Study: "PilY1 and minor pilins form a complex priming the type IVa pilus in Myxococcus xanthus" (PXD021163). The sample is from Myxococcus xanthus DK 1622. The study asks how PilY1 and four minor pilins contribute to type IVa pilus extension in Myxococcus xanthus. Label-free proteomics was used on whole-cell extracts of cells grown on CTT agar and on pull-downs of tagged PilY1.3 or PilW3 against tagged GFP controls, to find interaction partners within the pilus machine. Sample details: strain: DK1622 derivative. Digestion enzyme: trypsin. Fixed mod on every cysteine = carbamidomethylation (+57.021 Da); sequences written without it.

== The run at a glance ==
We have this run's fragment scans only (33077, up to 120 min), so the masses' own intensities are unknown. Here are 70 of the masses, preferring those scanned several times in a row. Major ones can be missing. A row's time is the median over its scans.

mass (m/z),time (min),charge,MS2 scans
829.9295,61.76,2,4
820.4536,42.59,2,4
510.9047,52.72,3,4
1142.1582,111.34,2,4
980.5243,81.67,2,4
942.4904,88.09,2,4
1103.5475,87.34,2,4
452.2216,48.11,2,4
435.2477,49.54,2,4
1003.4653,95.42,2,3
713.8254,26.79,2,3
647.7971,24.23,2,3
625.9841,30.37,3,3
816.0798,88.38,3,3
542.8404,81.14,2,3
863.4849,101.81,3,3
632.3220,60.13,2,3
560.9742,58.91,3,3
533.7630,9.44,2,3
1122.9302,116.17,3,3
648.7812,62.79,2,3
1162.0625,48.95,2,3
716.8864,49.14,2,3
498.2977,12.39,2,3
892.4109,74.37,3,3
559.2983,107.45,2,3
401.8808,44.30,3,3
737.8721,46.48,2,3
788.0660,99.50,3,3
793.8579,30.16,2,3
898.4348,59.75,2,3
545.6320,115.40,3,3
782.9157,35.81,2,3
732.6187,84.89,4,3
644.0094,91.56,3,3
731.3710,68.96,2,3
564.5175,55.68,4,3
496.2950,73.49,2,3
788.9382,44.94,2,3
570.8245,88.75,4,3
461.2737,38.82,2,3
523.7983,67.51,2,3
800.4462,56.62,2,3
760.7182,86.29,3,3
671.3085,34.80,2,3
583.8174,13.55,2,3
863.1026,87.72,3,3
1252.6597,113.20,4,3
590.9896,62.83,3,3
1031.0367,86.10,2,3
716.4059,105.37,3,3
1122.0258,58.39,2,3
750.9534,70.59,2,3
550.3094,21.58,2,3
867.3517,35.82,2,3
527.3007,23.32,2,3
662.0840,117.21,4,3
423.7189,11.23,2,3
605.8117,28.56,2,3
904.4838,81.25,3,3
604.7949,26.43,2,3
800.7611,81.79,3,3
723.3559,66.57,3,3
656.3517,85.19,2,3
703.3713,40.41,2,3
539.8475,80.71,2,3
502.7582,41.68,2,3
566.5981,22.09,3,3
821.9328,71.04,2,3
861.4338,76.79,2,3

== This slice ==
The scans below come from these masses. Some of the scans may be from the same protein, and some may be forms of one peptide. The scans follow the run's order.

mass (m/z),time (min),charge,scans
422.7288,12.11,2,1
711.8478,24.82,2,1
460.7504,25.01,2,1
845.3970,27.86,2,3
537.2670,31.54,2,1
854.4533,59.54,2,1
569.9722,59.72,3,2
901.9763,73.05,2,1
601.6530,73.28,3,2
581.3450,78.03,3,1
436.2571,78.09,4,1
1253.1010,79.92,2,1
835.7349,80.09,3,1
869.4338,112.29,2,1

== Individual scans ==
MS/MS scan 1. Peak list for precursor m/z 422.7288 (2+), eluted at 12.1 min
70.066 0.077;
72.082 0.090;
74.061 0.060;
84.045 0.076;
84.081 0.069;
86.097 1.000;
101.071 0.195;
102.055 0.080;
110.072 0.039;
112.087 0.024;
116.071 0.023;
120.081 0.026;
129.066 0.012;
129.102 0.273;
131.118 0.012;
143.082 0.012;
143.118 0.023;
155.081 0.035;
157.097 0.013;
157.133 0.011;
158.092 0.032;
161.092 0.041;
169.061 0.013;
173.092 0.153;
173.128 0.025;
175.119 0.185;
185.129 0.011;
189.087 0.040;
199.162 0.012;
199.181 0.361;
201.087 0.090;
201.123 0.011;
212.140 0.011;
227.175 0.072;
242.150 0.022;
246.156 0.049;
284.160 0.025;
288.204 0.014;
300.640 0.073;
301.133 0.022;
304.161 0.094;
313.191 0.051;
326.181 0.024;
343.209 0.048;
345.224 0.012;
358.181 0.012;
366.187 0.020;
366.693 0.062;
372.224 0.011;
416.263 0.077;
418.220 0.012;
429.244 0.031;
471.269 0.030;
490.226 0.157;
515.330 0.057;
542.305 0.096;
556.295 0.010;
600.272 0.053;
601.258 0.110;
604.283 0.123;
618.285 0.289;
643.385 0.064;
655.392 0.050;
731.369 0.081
Peak identities: 175.119 y(1) +R, 304.161 y(2) +E, 490.226 y(4) +GE, 618.285 y(5) +Q, 731.369 y(6) +L, 366.187 y(6)^2, 227.175 b(2) +LL, 158.092 y(1)-NH3, 600.272 y(5)-H2O, 601.258 y(5)-NH3, 300.640 y(5)-H2O^2, 301.133 y(5)-NH3^2, 199.181 a(2), 242.150 internal LQ, 84.045 E-H2O immonium, 86.097 L/I immonium, 101.071 Q immonium, 102.055 E immonium, 112.087 R-NH3 immonium
Match: LLQGEER (confident)

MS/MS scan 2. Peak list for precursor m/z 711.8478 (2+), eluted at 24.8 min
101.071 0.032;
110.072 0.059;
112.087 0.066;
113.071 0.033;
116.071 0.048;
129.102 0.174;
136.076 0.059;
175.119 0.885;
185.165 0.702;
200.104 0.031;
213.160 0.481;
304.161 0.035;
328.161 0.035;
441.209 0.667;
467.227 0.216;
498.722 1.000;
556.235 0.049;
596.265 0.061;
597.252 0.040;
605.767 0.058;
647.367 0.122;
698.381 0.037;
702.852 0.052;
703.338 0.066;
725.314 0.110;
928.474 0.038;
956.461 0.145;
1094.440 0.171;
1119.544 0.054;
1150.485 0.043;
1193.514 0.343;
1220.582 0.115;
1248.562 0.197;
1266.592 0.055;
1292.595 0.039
Peak identities: 175.119 y(1) +R, 304.161 y(2) +E, 467.227 y(3) +Y, 596.265 y(4) +E, 725.314 y(5) +E, 441.209 y(6)^2 +R, 498.722 y(7)^2 +D, 556.235 y(8)^2 +D, 605.767 y(9)^2 +V, 213.160 b(2) +LV, 698.381 b(6), 956.461 b(8) +EE, 1119.544 b(9) +Y, 1248.562 b(10) +E, 1094.440 y(8)-NH3, 1193.514 y(9)-NH3, 597.252 y(9)-NH3^2, 1292.595 y(10)-NH3, 185.165 a(2), 928.474 a(8), 1220.582 a(10), 702.852 precursor-H2O^2, 703.338 precursor-NH3^2, 112.087 R-NH3 immonium, 136.076 Y immonium
Match: LVVDDREEYER (confident)

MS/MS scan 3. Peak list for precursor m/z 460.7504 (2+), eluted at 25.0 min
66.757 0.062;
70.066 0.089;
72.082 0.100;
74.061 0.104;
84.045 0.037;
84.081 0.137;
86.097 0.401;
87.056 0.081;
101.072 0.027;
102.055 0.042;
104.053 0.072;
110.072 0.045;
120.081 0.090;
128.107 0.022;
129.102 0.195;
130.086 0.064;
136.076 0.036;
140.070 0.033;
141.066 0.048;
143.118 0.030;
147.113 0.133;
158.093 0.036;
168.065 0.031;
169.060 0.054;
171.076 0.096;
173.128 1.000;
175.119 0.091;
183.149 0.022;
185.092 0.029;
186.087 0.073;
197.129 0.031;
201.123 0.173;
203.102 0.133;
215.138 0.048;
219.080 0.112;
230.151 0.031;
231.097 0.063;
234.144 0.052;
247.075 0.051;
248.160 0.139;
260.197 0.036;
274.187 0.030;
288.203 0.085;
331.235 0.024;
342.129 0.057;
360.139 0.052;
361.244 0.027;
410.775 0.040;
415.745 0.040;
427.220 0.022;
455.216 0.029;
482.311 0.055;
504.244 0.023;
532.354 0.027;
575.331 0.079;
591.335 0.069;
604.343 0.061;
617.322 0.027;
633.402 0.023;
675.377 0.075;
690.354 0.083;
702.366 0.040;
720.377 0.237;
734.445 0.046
Peak identities: 147.113 y(1) +K, 248.160 y(2) +T, 361.244 y(3) +I, 591.335 y(5) +ET, 720.377 y(6) +E, 201.123 b(2) +SL, 129.102 y(1)-H2O, 130.086 y(1)-NH3, 230.151 y(2)-H2O, 702.366 y(6)-H2O, 173.128 a(2), 197.129 internal TI-H2O, 203.102 internal ET-CO, 215.138 internal TI, 231.097 internal ET, 342.129 internal EET-H2O, 360.139 internal EET, 74.061 T immonium, 84.045 E-H2O immonium, 84.081 K-NH3 immonium, 86.097 L/I immonium, 102.055 E immonium
Match: SLEETITK (confident)

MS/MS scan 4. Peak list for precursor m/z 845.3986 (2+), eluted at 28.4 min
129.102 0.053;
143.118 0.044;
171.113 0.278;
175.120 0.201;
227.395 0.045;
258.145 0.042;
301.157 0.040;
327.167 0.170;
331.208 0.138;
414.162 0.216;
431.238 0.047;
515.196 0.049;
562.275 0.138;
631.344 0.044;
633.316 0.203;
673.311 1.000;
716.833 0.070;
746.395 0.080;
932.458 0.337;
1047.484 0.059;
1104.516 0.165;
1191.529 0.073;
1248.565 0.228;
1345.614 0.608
Peak identities: 175.120 y(1) +R, 431.238 y(3) +QQ, 562.275 y(4) +M, 633.316 y(5) +A, 746.395 y(6) +L, 932.458 y(8) +GE, 1047.484 y(9) +D, 1104.516 y(10) +G, 1191.529 y(11) +S, 1248.565 y(12) +G, 1345.614 y(13) +P, 673.311 y(13)^2, 716.833 y(14)^2 +S, 171.113 b(2) +VA, 258.145 b(3) +S, 327.167 b(4)-H2O, 143.118 a(2), 414.162 internal PGSGD
Match: VASSPGSGDGELAMQQR (confident)

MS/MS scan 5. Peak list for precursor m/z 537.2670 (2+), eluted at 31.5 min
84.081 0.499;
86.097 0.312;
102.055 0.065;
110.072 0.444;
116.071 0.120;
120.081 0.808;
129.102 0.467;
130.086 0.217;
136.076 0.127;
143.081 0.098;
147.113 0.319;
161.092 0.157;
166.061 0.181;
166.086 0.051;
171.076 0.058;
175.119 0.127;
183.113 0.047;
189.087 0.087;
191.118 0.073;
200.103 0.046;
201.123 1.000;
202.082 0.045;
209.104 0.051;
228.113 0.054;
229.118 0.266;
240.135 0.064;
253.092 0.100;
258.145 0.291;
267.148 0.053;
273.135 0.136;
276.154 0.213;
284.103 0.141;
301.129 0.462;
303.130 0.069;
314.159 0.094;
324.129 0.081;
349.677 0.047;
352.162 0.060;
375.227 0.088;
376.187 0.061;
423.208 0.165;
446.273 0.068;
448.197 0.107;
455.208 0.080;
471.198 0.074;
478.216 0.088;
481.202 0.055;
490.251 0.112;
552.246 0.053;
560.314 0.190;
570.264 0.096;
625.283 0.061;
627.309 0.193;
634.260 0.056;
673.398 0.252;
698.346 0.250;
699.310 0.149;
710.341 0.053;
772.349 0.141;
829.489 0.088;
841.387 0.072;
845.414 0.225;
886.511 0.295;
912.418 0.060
Peak identities: 147.113 y(1) +K, 276.154 y(2) +E, 375.227 y(3) +V, 490.251 y(4) +D, 627.309 y(5) +H, 314.159 y(5)^2, 698.346 y(6) +A, 349.677 y(6)^2, 845.414 y(7) +F, 423.208 y(7)^2, 229.118 b(2) +DL, 376.187 b(3) +F, 699.310 b(6) +AHD, 129.102 y(1)-H2O, 130.086 y(1)-NH3, 258.145 y(2)-H2O, 455.208 b(8)-H2O^2, 201.123 a(2), 209.104 internal AH, 253.092 internal HD, 324.129 internal AHD, 352.162 internal HDV, 471.198 internal FAHD, 481.202 internal HDVE, 84.081 K-NH3 immonium, 86.097 L/I immonium, 102.055 E immonium, 110.072 H immonium, 120.081 F immonium
Match: DLFAHDVEK (confident)
Apparently also in the isolation window: STGGVINAVTR (2+), giving 175.119 y(1), 189.087 b(2), 303.130 b(4), 446.273 y(4), 560.314 y(5), 673.398 y(6), 829.489 y(8), 886.511 y(9)

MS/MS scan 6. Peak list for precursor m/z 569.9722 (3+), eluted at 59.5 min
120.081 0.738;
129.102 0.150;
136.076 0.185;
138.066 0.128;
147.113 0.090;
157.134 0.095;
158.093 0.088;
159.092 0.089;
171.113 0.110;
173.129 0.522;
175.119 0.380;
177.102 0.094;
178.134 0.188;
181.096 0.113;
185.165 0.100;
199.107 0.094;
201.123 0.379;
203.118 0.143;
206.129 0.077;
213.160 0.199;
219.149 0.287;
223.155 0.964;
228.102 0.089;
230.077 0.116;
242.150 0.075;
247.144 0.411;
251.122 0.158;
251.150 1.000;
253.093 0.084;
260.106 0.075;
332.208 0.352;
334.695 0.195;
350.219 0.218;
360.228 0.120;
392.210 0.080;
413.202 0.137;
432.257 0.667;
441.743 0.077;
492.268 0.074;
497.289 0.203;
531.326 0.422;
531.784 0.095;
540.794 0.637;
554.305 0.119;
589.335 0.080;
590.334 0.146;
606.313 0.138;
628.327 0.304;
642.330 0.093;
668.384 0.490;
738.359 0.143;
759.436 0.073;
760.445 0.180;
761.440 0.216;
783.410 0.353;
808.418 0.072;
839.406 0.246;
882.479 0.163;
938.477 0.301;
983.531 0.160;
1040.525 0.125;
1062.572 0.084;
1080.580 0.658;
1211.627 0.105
Peak identities: 175.119 y(1) +R, 432.257 y(4) +GIS, 531.326 y(5) +V, 668.384 y(6) +H, 334.695 y(6)^2, 783.410 y(7) +D, 392.210 y(7)^2, 882.479 y(8) +V, 441.743 y(8)^2, 983.531 y(9) +T, 492.268 y(9)^2, 1080.580 y(10) +P, 540.794 y(10)^2, 1211.627 y(11) +M, 606.313 y(11)^2, 251.150 b(2) +HL, 350.219 b(3) +V, 497.289 b(4) +F, 628.327 b(5) +M, 1040.525 b(9), 158.093 y(1)-NH3, 1062.572 y(10)-H2O, 531.784 y(10)-H2O^2, 332.208 b(3)-H2O, 808.418 b(7)-H2O, 223.155 a(2), 171.113 internal GI, 173.129 internal TV-CO, 181.096 internal PT-H2O, 185.165 internal LV-CO, 199.107 internal PT, 201.123 internal TV, 213.160 internal LV, 219.149 internal VF-CO, 247.144 internal VF, 253.093 internal DH, 360.228 internal LVF, 413.202 internal PTVD, 120.081 F immonium
Match: HLVFMPTVDHVGISR (confident)

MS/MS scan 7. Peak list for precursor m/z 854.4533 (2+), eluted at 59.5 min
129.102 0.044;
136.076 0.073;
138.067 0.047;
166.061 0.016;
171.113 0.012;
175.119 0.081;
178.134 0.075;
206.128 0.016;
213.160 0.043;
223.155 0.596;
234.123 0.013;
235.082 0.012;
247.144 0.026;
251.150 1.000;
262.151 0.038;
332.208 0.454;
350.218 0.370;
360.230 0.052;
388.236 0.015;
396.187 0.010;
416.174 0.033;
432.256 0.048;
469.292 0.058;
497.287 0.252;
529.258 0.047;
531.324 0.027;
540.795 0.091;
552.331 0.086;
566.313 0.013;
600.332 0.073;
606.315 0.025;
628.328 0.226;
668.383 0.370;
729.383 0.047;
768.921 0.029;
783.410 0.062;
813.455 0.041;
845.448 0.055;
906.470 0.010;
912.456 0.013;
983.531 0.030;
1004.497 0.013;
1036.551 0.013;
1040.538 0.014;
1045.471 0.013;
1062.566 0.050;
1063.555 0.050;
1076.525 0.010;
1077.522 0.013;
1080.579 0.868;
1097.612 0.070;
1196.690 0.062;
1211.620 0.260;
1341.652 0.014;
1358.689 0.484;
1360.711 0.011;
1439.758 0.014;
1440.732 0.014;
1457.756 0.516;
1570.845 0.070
The same neutral mass as scan 6, in a different charge state and at about the same time. Recurring here: scan 6's y(5), y(6), y(7), y(9), y(10), y(10)^2, y(11) and y(11)^2.
Peak identities: 175.119 y(1) +R, 262.151 y(2) +S, 432.256 y(4) +GI, 531.324 y(5) +V, 668.383 y(6) +H, 783.410 y(7) +D, 983.531 y(9) +TV, 1080.579 y(10) +P, 540.795 y(10)^2, 1211.620 y(11) +M, 606.315 y(11)^2, 1358.689 y(12) +F, 1457.756 y(13) +V, 729.383 y(13)^2, 1570.845 y(14) +L, 251.150 b(2) +HL, 350.218 b(3) +V, 497.287 b(4) +F, 628.328 b(5) +M, 1062.566 y(10)-H2O, 1063.555 y(10)-NH3, 1341.652 y(12)-NH3, 1439.758 y(13)-H2O, 1440.732 y(13)-NH3, 332.208 b(3)-H2O, 223.155 a(2), 469.292 a(4), 600.332 a(5), 845.448 precursor-H2O^2, 171.113 internal GI, 213.160 internal LV, 247.144 internal VF, 360.230 internal LVF
Match: HLVFMPTVDHVGISR (confident)

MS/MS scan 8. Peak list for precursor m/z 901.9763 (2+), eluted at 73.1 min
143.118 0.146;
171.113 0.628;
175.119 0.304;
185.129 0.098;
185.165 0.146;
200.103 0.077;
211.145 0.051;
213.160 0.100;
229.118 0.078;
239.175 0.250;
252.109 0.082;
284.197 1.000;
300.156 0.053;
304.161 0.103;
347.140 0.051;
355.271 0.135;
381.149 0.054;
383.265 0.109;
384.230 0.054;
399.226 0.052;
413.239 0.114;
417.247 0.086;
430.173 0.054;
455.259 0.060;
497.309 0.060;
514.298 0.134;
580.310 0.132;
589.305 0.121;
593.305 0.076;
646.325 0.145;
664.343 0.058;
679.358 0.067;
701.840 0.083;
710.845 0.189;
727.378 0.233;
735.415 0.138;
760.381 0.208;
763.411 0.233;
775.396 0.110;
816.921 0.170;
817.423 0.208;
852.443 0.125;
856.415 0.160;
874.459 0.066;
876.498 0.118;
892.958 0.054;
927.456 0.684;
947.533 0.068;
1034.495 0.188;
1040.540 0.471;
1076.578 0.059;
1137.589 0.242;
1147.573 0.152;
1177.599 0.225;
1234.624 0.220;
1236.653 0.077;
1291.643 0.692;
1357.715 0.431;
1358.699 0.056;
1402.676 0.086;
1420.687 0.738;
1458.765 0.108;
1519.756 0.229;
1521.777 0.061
Peak identities: 175.119 y(1) +R, 304.161 y(2) +E, 417.247 y(3) +L, 580.310 y(4) +Y, 727.378 y(5) +F, 856.415 y(6) +E, 927.456 y(7) +A, 1040.540 y(8) +I, 1177.599 y(9) +H, 589.305 y(9)^2, 1234.624 y(10) +G, 1291.643 y(11) +G, 646.325 y(11)^2, 1420.687 y(12) +E, 710.845 y(12)^2, 1519.756 y(13) +V, 760.381 y(13)^2, 816.921 y(14)^2 +L, 852.443 y(15)^2 +A, 171.113 b(2) +VA, 284.197 b(3) +L, 383.265 b(4) +V, 763.411 b(8), 876.498 b(9) +I, 947.533 b(10) +A, 1076.578 b(11) +E, 1402.676 y(12)-H2O, 701.840 y(12)-H2O^2, 143.118 a(2), 355.271 a(4), 735.415 a(8), 185.129 internal AL, 185.165 internal LV-CO, 213.160 internal LV, 229.118 internal VE, 252.109 internal GGH, 381.149 internal EGGH, 399.226 internal LVEG, 413.239 internal ALVE, 817.423 y(14)^2 M+1
Match: VALVEGGHIAEFYLER (confident)
Apparently also in the isolation window: AAGM(ox)TPIICVGETLAER (2+), giving 200.103 b(3), 347.140 b(4), 775.396 y(7), 874.459 y(8), 1034.495 y(9), 1147.573 y(10), 1357.715 y(12), 1458.765 y(13)

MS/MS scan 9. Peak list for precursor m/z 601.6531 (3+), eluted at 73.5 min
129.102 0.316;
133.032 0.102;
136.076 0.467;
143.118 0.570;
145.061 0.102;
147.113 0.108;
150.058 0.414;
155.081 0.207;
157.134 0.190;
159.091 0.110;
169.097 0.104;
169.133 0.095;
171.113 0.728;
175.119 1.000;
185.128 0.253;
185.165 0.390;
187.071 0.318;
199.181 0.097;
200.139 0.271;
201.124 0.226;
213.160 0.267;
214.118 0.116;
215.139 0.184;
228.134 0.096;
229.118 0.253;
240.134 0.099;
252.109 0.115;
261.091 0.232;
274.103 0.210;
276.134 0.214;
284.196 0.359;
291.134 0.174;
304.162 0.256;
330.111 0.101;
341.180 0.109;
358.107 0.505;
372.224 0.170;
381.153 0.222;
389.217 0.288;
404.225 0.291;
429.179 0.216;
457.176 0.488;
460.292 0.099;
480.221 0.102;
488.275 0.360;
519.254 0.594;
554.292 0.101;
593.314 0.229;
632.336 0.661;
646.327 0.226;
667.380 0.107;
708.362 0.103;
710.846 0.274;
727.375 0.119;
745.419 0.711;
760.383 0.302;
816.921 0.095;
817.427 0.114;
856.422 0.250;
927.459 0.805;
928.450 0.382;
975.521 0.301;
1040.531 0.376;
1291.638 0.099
Same neutral mass as scan 8, at another charge and at about the same time. Recurring here: scan 8's y(6), y(7), y(8), y(11), y(11)^2, y(12)^2, y(13)^2 and y(14)^2.
Peak identities: 175.119 y(1) +R, 304.162 y(2) +E, 727.375 y(5) +FYL, 856.422 y(6) +E, 927.459 y(7) +A, 1040.531 y(8) +I, 1291.638 y(11) +GGH, 646.327 y(11)^2, 710.846 y(12)^2 +E, 760.383 y(13)^2 +V, 816.921 y(14)^2 +L, 171.113 b(2) +VA, 284.196 b(3) +L, 143.118 a(2), 252.109 internal GGH, 381.153 internal EGGH, 136.076 Y immonium, 817.427 y(14)^2 M+1
Match: VALVEGGHIAEFYLER (confident)

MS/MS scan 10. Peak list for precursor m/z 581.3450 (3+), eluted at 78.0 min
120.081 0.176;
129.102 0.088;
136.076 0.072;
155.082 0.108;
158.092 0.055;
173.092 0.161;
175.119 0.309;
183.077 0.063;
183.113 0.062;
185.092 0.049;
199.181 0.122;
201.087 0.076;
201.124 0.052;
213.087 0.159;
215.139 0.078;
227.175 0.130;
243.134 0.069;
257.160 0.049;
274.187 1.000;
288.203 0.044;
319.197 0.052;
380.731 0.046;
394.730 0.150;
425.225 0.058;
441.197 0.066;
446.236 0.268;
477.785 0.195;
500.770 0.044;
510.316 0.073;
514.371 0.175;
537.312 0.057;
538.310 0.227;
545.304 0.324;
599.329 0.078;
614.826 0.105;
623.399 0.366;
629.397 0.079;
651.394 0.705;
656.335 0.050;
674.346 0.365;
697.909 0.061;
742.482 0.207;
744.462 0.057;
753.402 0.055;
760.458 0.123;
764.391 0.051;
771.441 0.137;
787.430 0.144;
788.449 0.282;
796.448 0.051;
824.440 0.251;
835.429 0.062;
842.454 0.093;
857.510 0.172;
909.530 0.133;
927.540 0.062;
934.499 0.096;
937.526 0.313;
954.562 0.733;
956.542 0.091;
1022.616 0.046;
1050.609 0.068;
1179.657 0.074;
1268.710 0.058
Peak identities: 175.119 y(1) +R, 288.203 y(2) +L, 514.371 y(4) +LI, 629.397 y(5) +D, 742.482 y(6) +L, 857.510 y(7) +D, 954.562 y(8) +P, 477.785 y(8)^2, 425.225 b(5), 538.310 b(6) +L, 651.394 b(7) +L, 788.449 b(8) +H, 394.730 b(8)^2, 500.770 b(10)^2 +PD, 614.826 b(12)^2 +LD, 158.092 y(1)-NH3, 537.312 y(9)-H2O^2, 510.316 a(6), 623.399 a(7), 760.458 a(8), 155.082 internal GP, 185.092 internal PD-CO, 199.181 internal LL-CO, 213.087 internal PD, 227.175 internal LL, 441.197 internal PDLD
Match: RGGPGLLHPDLDLILR (fairly confident)
Apparently also in the isolation window: EAFLRPGALLEVGDVR (3+), giving 201.087 b(2), 274.187 y(2), 446.236 y(4), 545.304 y(5), 674.346 y(6), 787.430 y(7), 842.454 b(8)

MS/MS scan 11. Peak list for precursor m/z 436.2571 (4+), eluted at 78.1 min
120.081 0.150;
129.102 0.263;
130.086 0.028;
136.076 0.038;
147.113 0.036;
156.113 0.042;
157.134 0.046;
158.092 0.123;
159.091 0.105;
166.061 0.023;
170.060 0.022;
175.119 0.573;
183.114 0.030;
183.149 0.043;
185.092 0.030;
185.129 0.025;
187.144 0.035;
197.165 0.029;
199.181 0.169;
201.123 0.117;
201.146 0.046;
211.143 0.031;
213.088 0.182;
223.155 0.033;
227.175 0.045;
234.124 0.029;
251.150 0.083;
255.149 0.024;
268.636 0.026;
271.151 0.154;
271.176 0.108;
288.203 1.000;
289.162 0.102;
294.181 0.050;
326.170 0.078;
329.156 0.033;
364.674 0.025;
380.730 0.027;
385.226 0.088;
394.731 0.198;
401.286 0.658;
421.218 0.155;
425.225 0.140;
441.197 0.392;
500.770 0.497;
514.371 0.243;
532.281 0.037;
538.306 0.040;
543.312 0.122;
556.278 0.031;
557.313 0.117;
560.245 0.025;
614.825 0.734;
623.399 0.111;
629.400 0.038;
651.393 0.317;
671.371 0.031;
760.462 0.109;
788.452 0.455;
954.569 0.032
The same neutral mass as scan 10, at another charge and at about the same time. The peaks in common include scan 10's b(8)^2, b(10)^2, b(12)^2, y(1), y(2), y(4), y(5) and y(8).
Peak identities: 175.119 y(1) +R, 288.203 y(2) +L, 401.286 y(3) +I, 201.146 y(3)^2, 514.371 y(4) +L, 629.400 y(5) +D, 954.569 y(8) +PDL, 271.151 b(3) +RGG, 425.225 b(5) +PG, 538.306 b(6) +L, 651.393 b(7) +L, 788.452 b(8) +H, 394.731 b(8)^2, 500.770 b(10)^2 +PD, 557.313 b(11)^2 +L, 614.825 b(12)^2 +D, 671.371 b(13)^2 +L, 158.092 y(1)-NH3, 271.176 y(2)-NH3, 623.399 a(7), 760.462 a(8), 185.092 internal PD-CO, 199.181 internal LL-CO, 213.088 internal PD, 223.155 internal LH-CO, 227.175 internal LL, 251.150 internal LH, 326.170 internal PDL, 441.197 internal PDLD
Match: RGGPGLLHPDLDLILR (confident)

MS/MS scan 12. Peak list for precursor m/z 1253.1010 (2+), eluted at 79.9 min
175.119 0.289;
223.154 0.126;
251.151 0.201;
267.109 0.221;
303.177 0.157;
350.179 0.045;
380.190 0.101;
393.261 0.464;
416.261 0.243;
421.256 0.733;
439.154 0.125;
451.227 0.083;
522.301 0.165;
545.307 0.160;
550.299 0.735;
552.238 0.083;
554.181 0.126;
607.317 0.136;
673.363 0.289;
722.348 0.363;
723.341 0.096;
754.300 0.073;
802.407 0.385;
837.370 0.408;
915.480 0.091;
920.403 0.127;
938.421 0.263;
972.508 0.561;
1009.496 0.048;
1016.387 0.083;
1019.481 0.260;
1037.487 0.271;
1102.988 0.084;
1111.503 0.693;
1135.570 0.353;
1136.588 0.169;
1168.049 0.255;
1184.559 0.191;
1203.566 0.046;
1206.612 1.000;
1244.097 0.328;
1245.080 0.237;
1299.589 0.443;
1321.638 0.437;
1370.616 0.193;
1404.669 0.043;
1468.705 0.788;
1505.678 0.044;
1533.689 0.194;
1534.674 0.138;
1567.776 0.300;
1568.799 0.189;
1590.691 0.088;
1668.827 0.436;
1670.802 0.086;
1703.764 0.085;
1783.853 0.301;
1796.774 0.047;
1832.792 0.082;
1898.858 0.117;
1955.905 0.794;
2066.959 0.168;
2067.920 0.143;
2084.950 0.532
Peak identities: 175.119 y(1) +R, 303.177 y(2) +Q, 416.261 y(3) +L, 545.307 y(4) +E, 673.363 y(5) +Q, 802.407 y(6) +E, 915.480 y(7) +I, 972.508 y(8) +G, 1135.570 y(9) +Y, 1206.612 y(10) +A, 1321.638 y(11) +D, 1468.705 y(12) +F, 1567.776 y(13) +V, 1668.827 y(14) +T, 1783.853 y(15) +D, 1898.858 y(16) +D, 1955.905 y(17) +G, 2084.950 y(18) +E, 1111.503 y(19)^2 +H, 1168.049 y(20)^2 +L, 1203.566 y(21)^2 +A, 421.256 b(4), 550.299 b(5) +E, 607.317 b(6) +G, 722.348 b(7) +D, 837.370 b(8) +D, 938.421 b(9) +T, 1037.487 b(10) +V, 1184.559 b(11) +F, 1299.589 b(12) +D, 1370.616 b(13) +A, 1533.689 b(14) +Y, 1590.691 b(15) +G, 2067.920 y(18)-NH3, 1102.988 y(19)-NH3^2, 920.403 b(9)-H2O, 1019.481 b(10)-H2O, 393.261 a(4), 522.301 a(5), 1009.496 a(10), 1244.097 precursor-H2O^2, 223.154 internal LH-CO, 251.151 internal LH, 267.109 internal HE, 380.190 internal LHE, 439.154 internal HEGD, 451.227 internal ALHE
Match: VALHEGDDTVFDAYGIEQELQR (confident)

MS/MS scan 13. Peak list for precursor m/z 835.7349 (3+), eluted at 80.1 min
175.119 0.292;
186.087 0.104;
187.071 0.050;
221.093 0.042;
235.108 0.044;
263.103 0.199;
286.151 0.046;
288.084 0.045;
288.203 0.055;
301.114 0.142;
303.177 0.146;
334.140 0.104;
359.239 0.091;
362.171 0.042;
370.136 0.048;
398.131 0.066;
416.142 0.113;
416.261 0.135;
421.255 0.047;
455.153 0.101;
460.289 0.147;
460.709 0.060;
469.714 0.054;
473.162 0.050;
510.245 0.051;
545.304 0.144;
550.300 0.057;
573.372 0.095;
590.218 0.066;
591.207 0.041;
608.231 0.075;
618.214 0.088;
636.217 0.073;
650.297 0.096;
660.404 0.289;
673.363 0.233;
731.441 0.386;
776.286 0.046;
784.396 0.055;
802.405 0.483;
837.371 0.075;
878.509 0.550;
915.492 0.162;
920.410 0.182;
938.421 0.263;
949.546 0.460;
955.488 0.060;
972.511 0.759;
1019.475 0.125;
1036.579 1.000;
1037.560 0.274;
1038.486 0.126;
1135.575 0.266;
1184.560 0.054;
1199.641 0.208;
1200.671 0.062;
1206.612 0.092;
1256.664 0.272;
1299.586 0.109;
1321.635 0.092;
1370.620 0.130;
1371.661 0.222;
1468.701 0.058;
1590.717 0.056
Same neutral mass as scan 12, at another charge and at about the same time. Recurring here: that scan's y(5), y(6), y(7), y(8), y(9), y(10), y(11) and y(12).
Peak identities: 175.119 y(1) +R, 303.177 y(2) +Q, 416.261 y(3) +L, 545.304 y(4) +E, 673.363 y(5) +Q, 802.405 y(6) +E, 915.492 y(7) +I, 972.511 y(8) +G, 1135.575 y(9) +Y, 1206.612 y(10) +A, 1321.635 y(11) +D, 1468.701 y(12) +F, 784.396 y(13)^2 +V, 421.255 b(4), 550.300 b(5) +E, 837.371 b(8) +GDD, 938.421 b(9) +T, 469.714 b(9)^2, 1184.560 b(11) +VF, 1299.586 b(12) +D, 650.297 b(12)^2, 1370.620 b(13) +A, 1590.717 b(15) +YG, 286.151 y(2)-NH3, 955.488 y(8)-NH3, 920.410 b(9)-H2O, 460.709 b(9)-H2O^2, 1019.475 b(10)-H2O, 510.245 b(10)-H2O^2, 187.071 internal EG, 221.093 internal YG, 235.108 internal AY, 263.103 internal FD, 288.084 internal GDD, 334.140 internal FDA, 362.171 internal VFD
Match: VALHEGDDTVFDAYGIEQELQR (confident)
Apparently also in the isolation window: GGADDGYSAFASLTAIR (2+), giving 186.087 b(3), 288.203 y(2), 301.114 b(4), 359.239 y(3), 416.142 b(5), 460.289 y(4), 473.162 b(6), 573.372 y(5), 660.404 y(6), 731.441 y(7), 878.509 y(8), 949.546 y(9), 1036.579 y(10), 1199.641 y(11), 1256.664 y(12)

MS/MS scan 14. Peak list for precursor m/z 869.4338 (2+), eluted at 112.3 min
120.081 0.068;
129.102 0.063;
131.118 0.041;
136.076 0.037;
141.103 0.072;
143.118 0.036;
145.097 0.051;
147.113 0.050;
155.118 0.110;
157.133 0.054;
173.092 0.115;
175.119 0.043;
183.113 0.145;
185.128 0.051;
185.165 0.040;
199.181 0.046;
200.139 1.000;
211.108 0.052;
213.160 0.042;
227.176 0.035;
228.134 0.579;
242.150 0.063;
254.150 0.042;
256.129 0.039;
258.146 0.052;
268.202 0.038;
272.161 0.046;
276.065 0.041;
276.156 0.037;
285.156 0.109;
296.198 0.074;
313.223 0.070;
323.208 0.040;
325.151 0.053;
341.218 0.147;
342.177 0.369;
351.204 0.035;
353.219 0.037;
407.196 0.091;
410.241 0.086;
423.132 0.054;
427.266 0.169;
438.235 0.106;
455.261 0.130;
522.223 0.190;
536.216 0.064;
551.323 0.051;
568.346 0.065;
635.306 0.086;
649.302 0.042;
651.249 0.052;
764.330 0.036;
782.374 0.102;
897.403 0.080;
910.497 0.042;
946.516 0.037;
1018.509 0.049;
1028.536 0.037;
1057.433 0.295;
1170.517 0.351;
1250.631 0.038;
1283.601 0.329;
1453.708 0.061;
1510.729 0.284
Peak identities: 147.113 y(1) +K, 276.156 y(2) +E, 407.196 y(3) +M, 522.223 y(4) +D, 635.306 y(5) +I, 782.374 y(6) +F, 897.403 y(7) +D, 1057.433 y(8) +C, 1170.517 y(9) +I, 1283.601 y(10) +I, 1453.708 y(12) +GI, 1510.729 y(13) +G, 228.134 b(2) +NI, 285.156 b(3) +G, 342.177 b(4) +G, 455.261 b(5) +I, 568.346 b(6) +I, 129.102 y(1)-H2O, 258.146 y(2)-H2O, 211.108 b(2)-NH3, 325.151 b(4)-NH3, 438.235 b(5)-NH3, 551.323 b(6)-NH3, 200.139 a(2), 427.266 a(5), 199.181 internal II-CO, 227.176 internal II, 276.065 internal CD, 341.218 internal IGGI, 423.132 internal CDF, 536.216 internal ICDF, 120.081 F immonium
Match: NIGGIIICDFIDMEK (confident)

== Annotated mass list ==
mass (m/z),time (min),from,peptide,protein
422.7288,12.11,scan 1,LLQGEER,"Ribonuclease, Rne/Rng family (Q1D0P4)"
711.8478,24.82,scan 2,LVVDDREEYER,"Ribonuclease, Rne/Rng family (Q1D0P4)"
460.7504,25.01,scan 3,SLEETITK,"Ribonuclease, Rne/Rng family (Q1D0P4)"
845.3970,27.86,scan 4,VASSPGSGDGELAMQQR,"Ribonuclease, Rne/Rng family (Q1D0P4)"
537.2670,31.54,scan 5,DLFAHDVEK,"Ribonuclease, Rne/Rng family (Q1D0P4)"
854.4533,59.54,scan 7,HLVFMPTVDHVGISR,"Ribonuclease, Rne/Rng family (Q1D0P4)"
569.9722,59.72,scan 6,HLVFMPTVDHVGISR,"Ribonuclease, Rne/Rng family (Q1D0P4)"
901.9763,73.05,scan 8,VALVEGGHIAEFYLER,"Ribonuclease, Rne/Rng family (Q1D0P4)"
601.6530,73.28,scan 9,VALVEGGHIAEFYLER,"Ribonuclease, Rne/Rng family (Q1D0P4)"
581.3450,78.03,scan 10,RGGPGLLHPDLDLILR,"Ribonuclease, Rne/Rng family (Q1D0P4)"
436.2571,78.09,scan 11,RGGPGLLHPDLDLILR,"Ribonuclease, Rne/Rng family (Q1D0P4)"
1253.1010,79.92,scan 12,VALHEGDDTVFDAYGIEQELQR,"Ribonuclease, Rne/Rng family (Q1D0P4)"
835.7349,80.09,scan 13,VALHEGDDTVFDAYGIEQELQR,"Ribonuclease, Rne/Rng family (Q1D0P4)"
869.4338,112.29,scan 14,NIGGIIICDFIDMEK,"Ribonuclease, Rne/Rng family (Q1D0P4)"

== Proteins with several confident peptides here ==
- Scans 1, 2, 3, 4, 5, 6, 7, 8, 9, 10, 11, 12, 13 and 14: 10 peptides of Ribonuclease, Rne/Rng family (MXAN_5640, Q1D0P4). These scans cover residues 16-31, 395-409, 469-484, 488-507, 523-544, 581-588, 605-619, 717-723 and 764-780 of its 936 residues.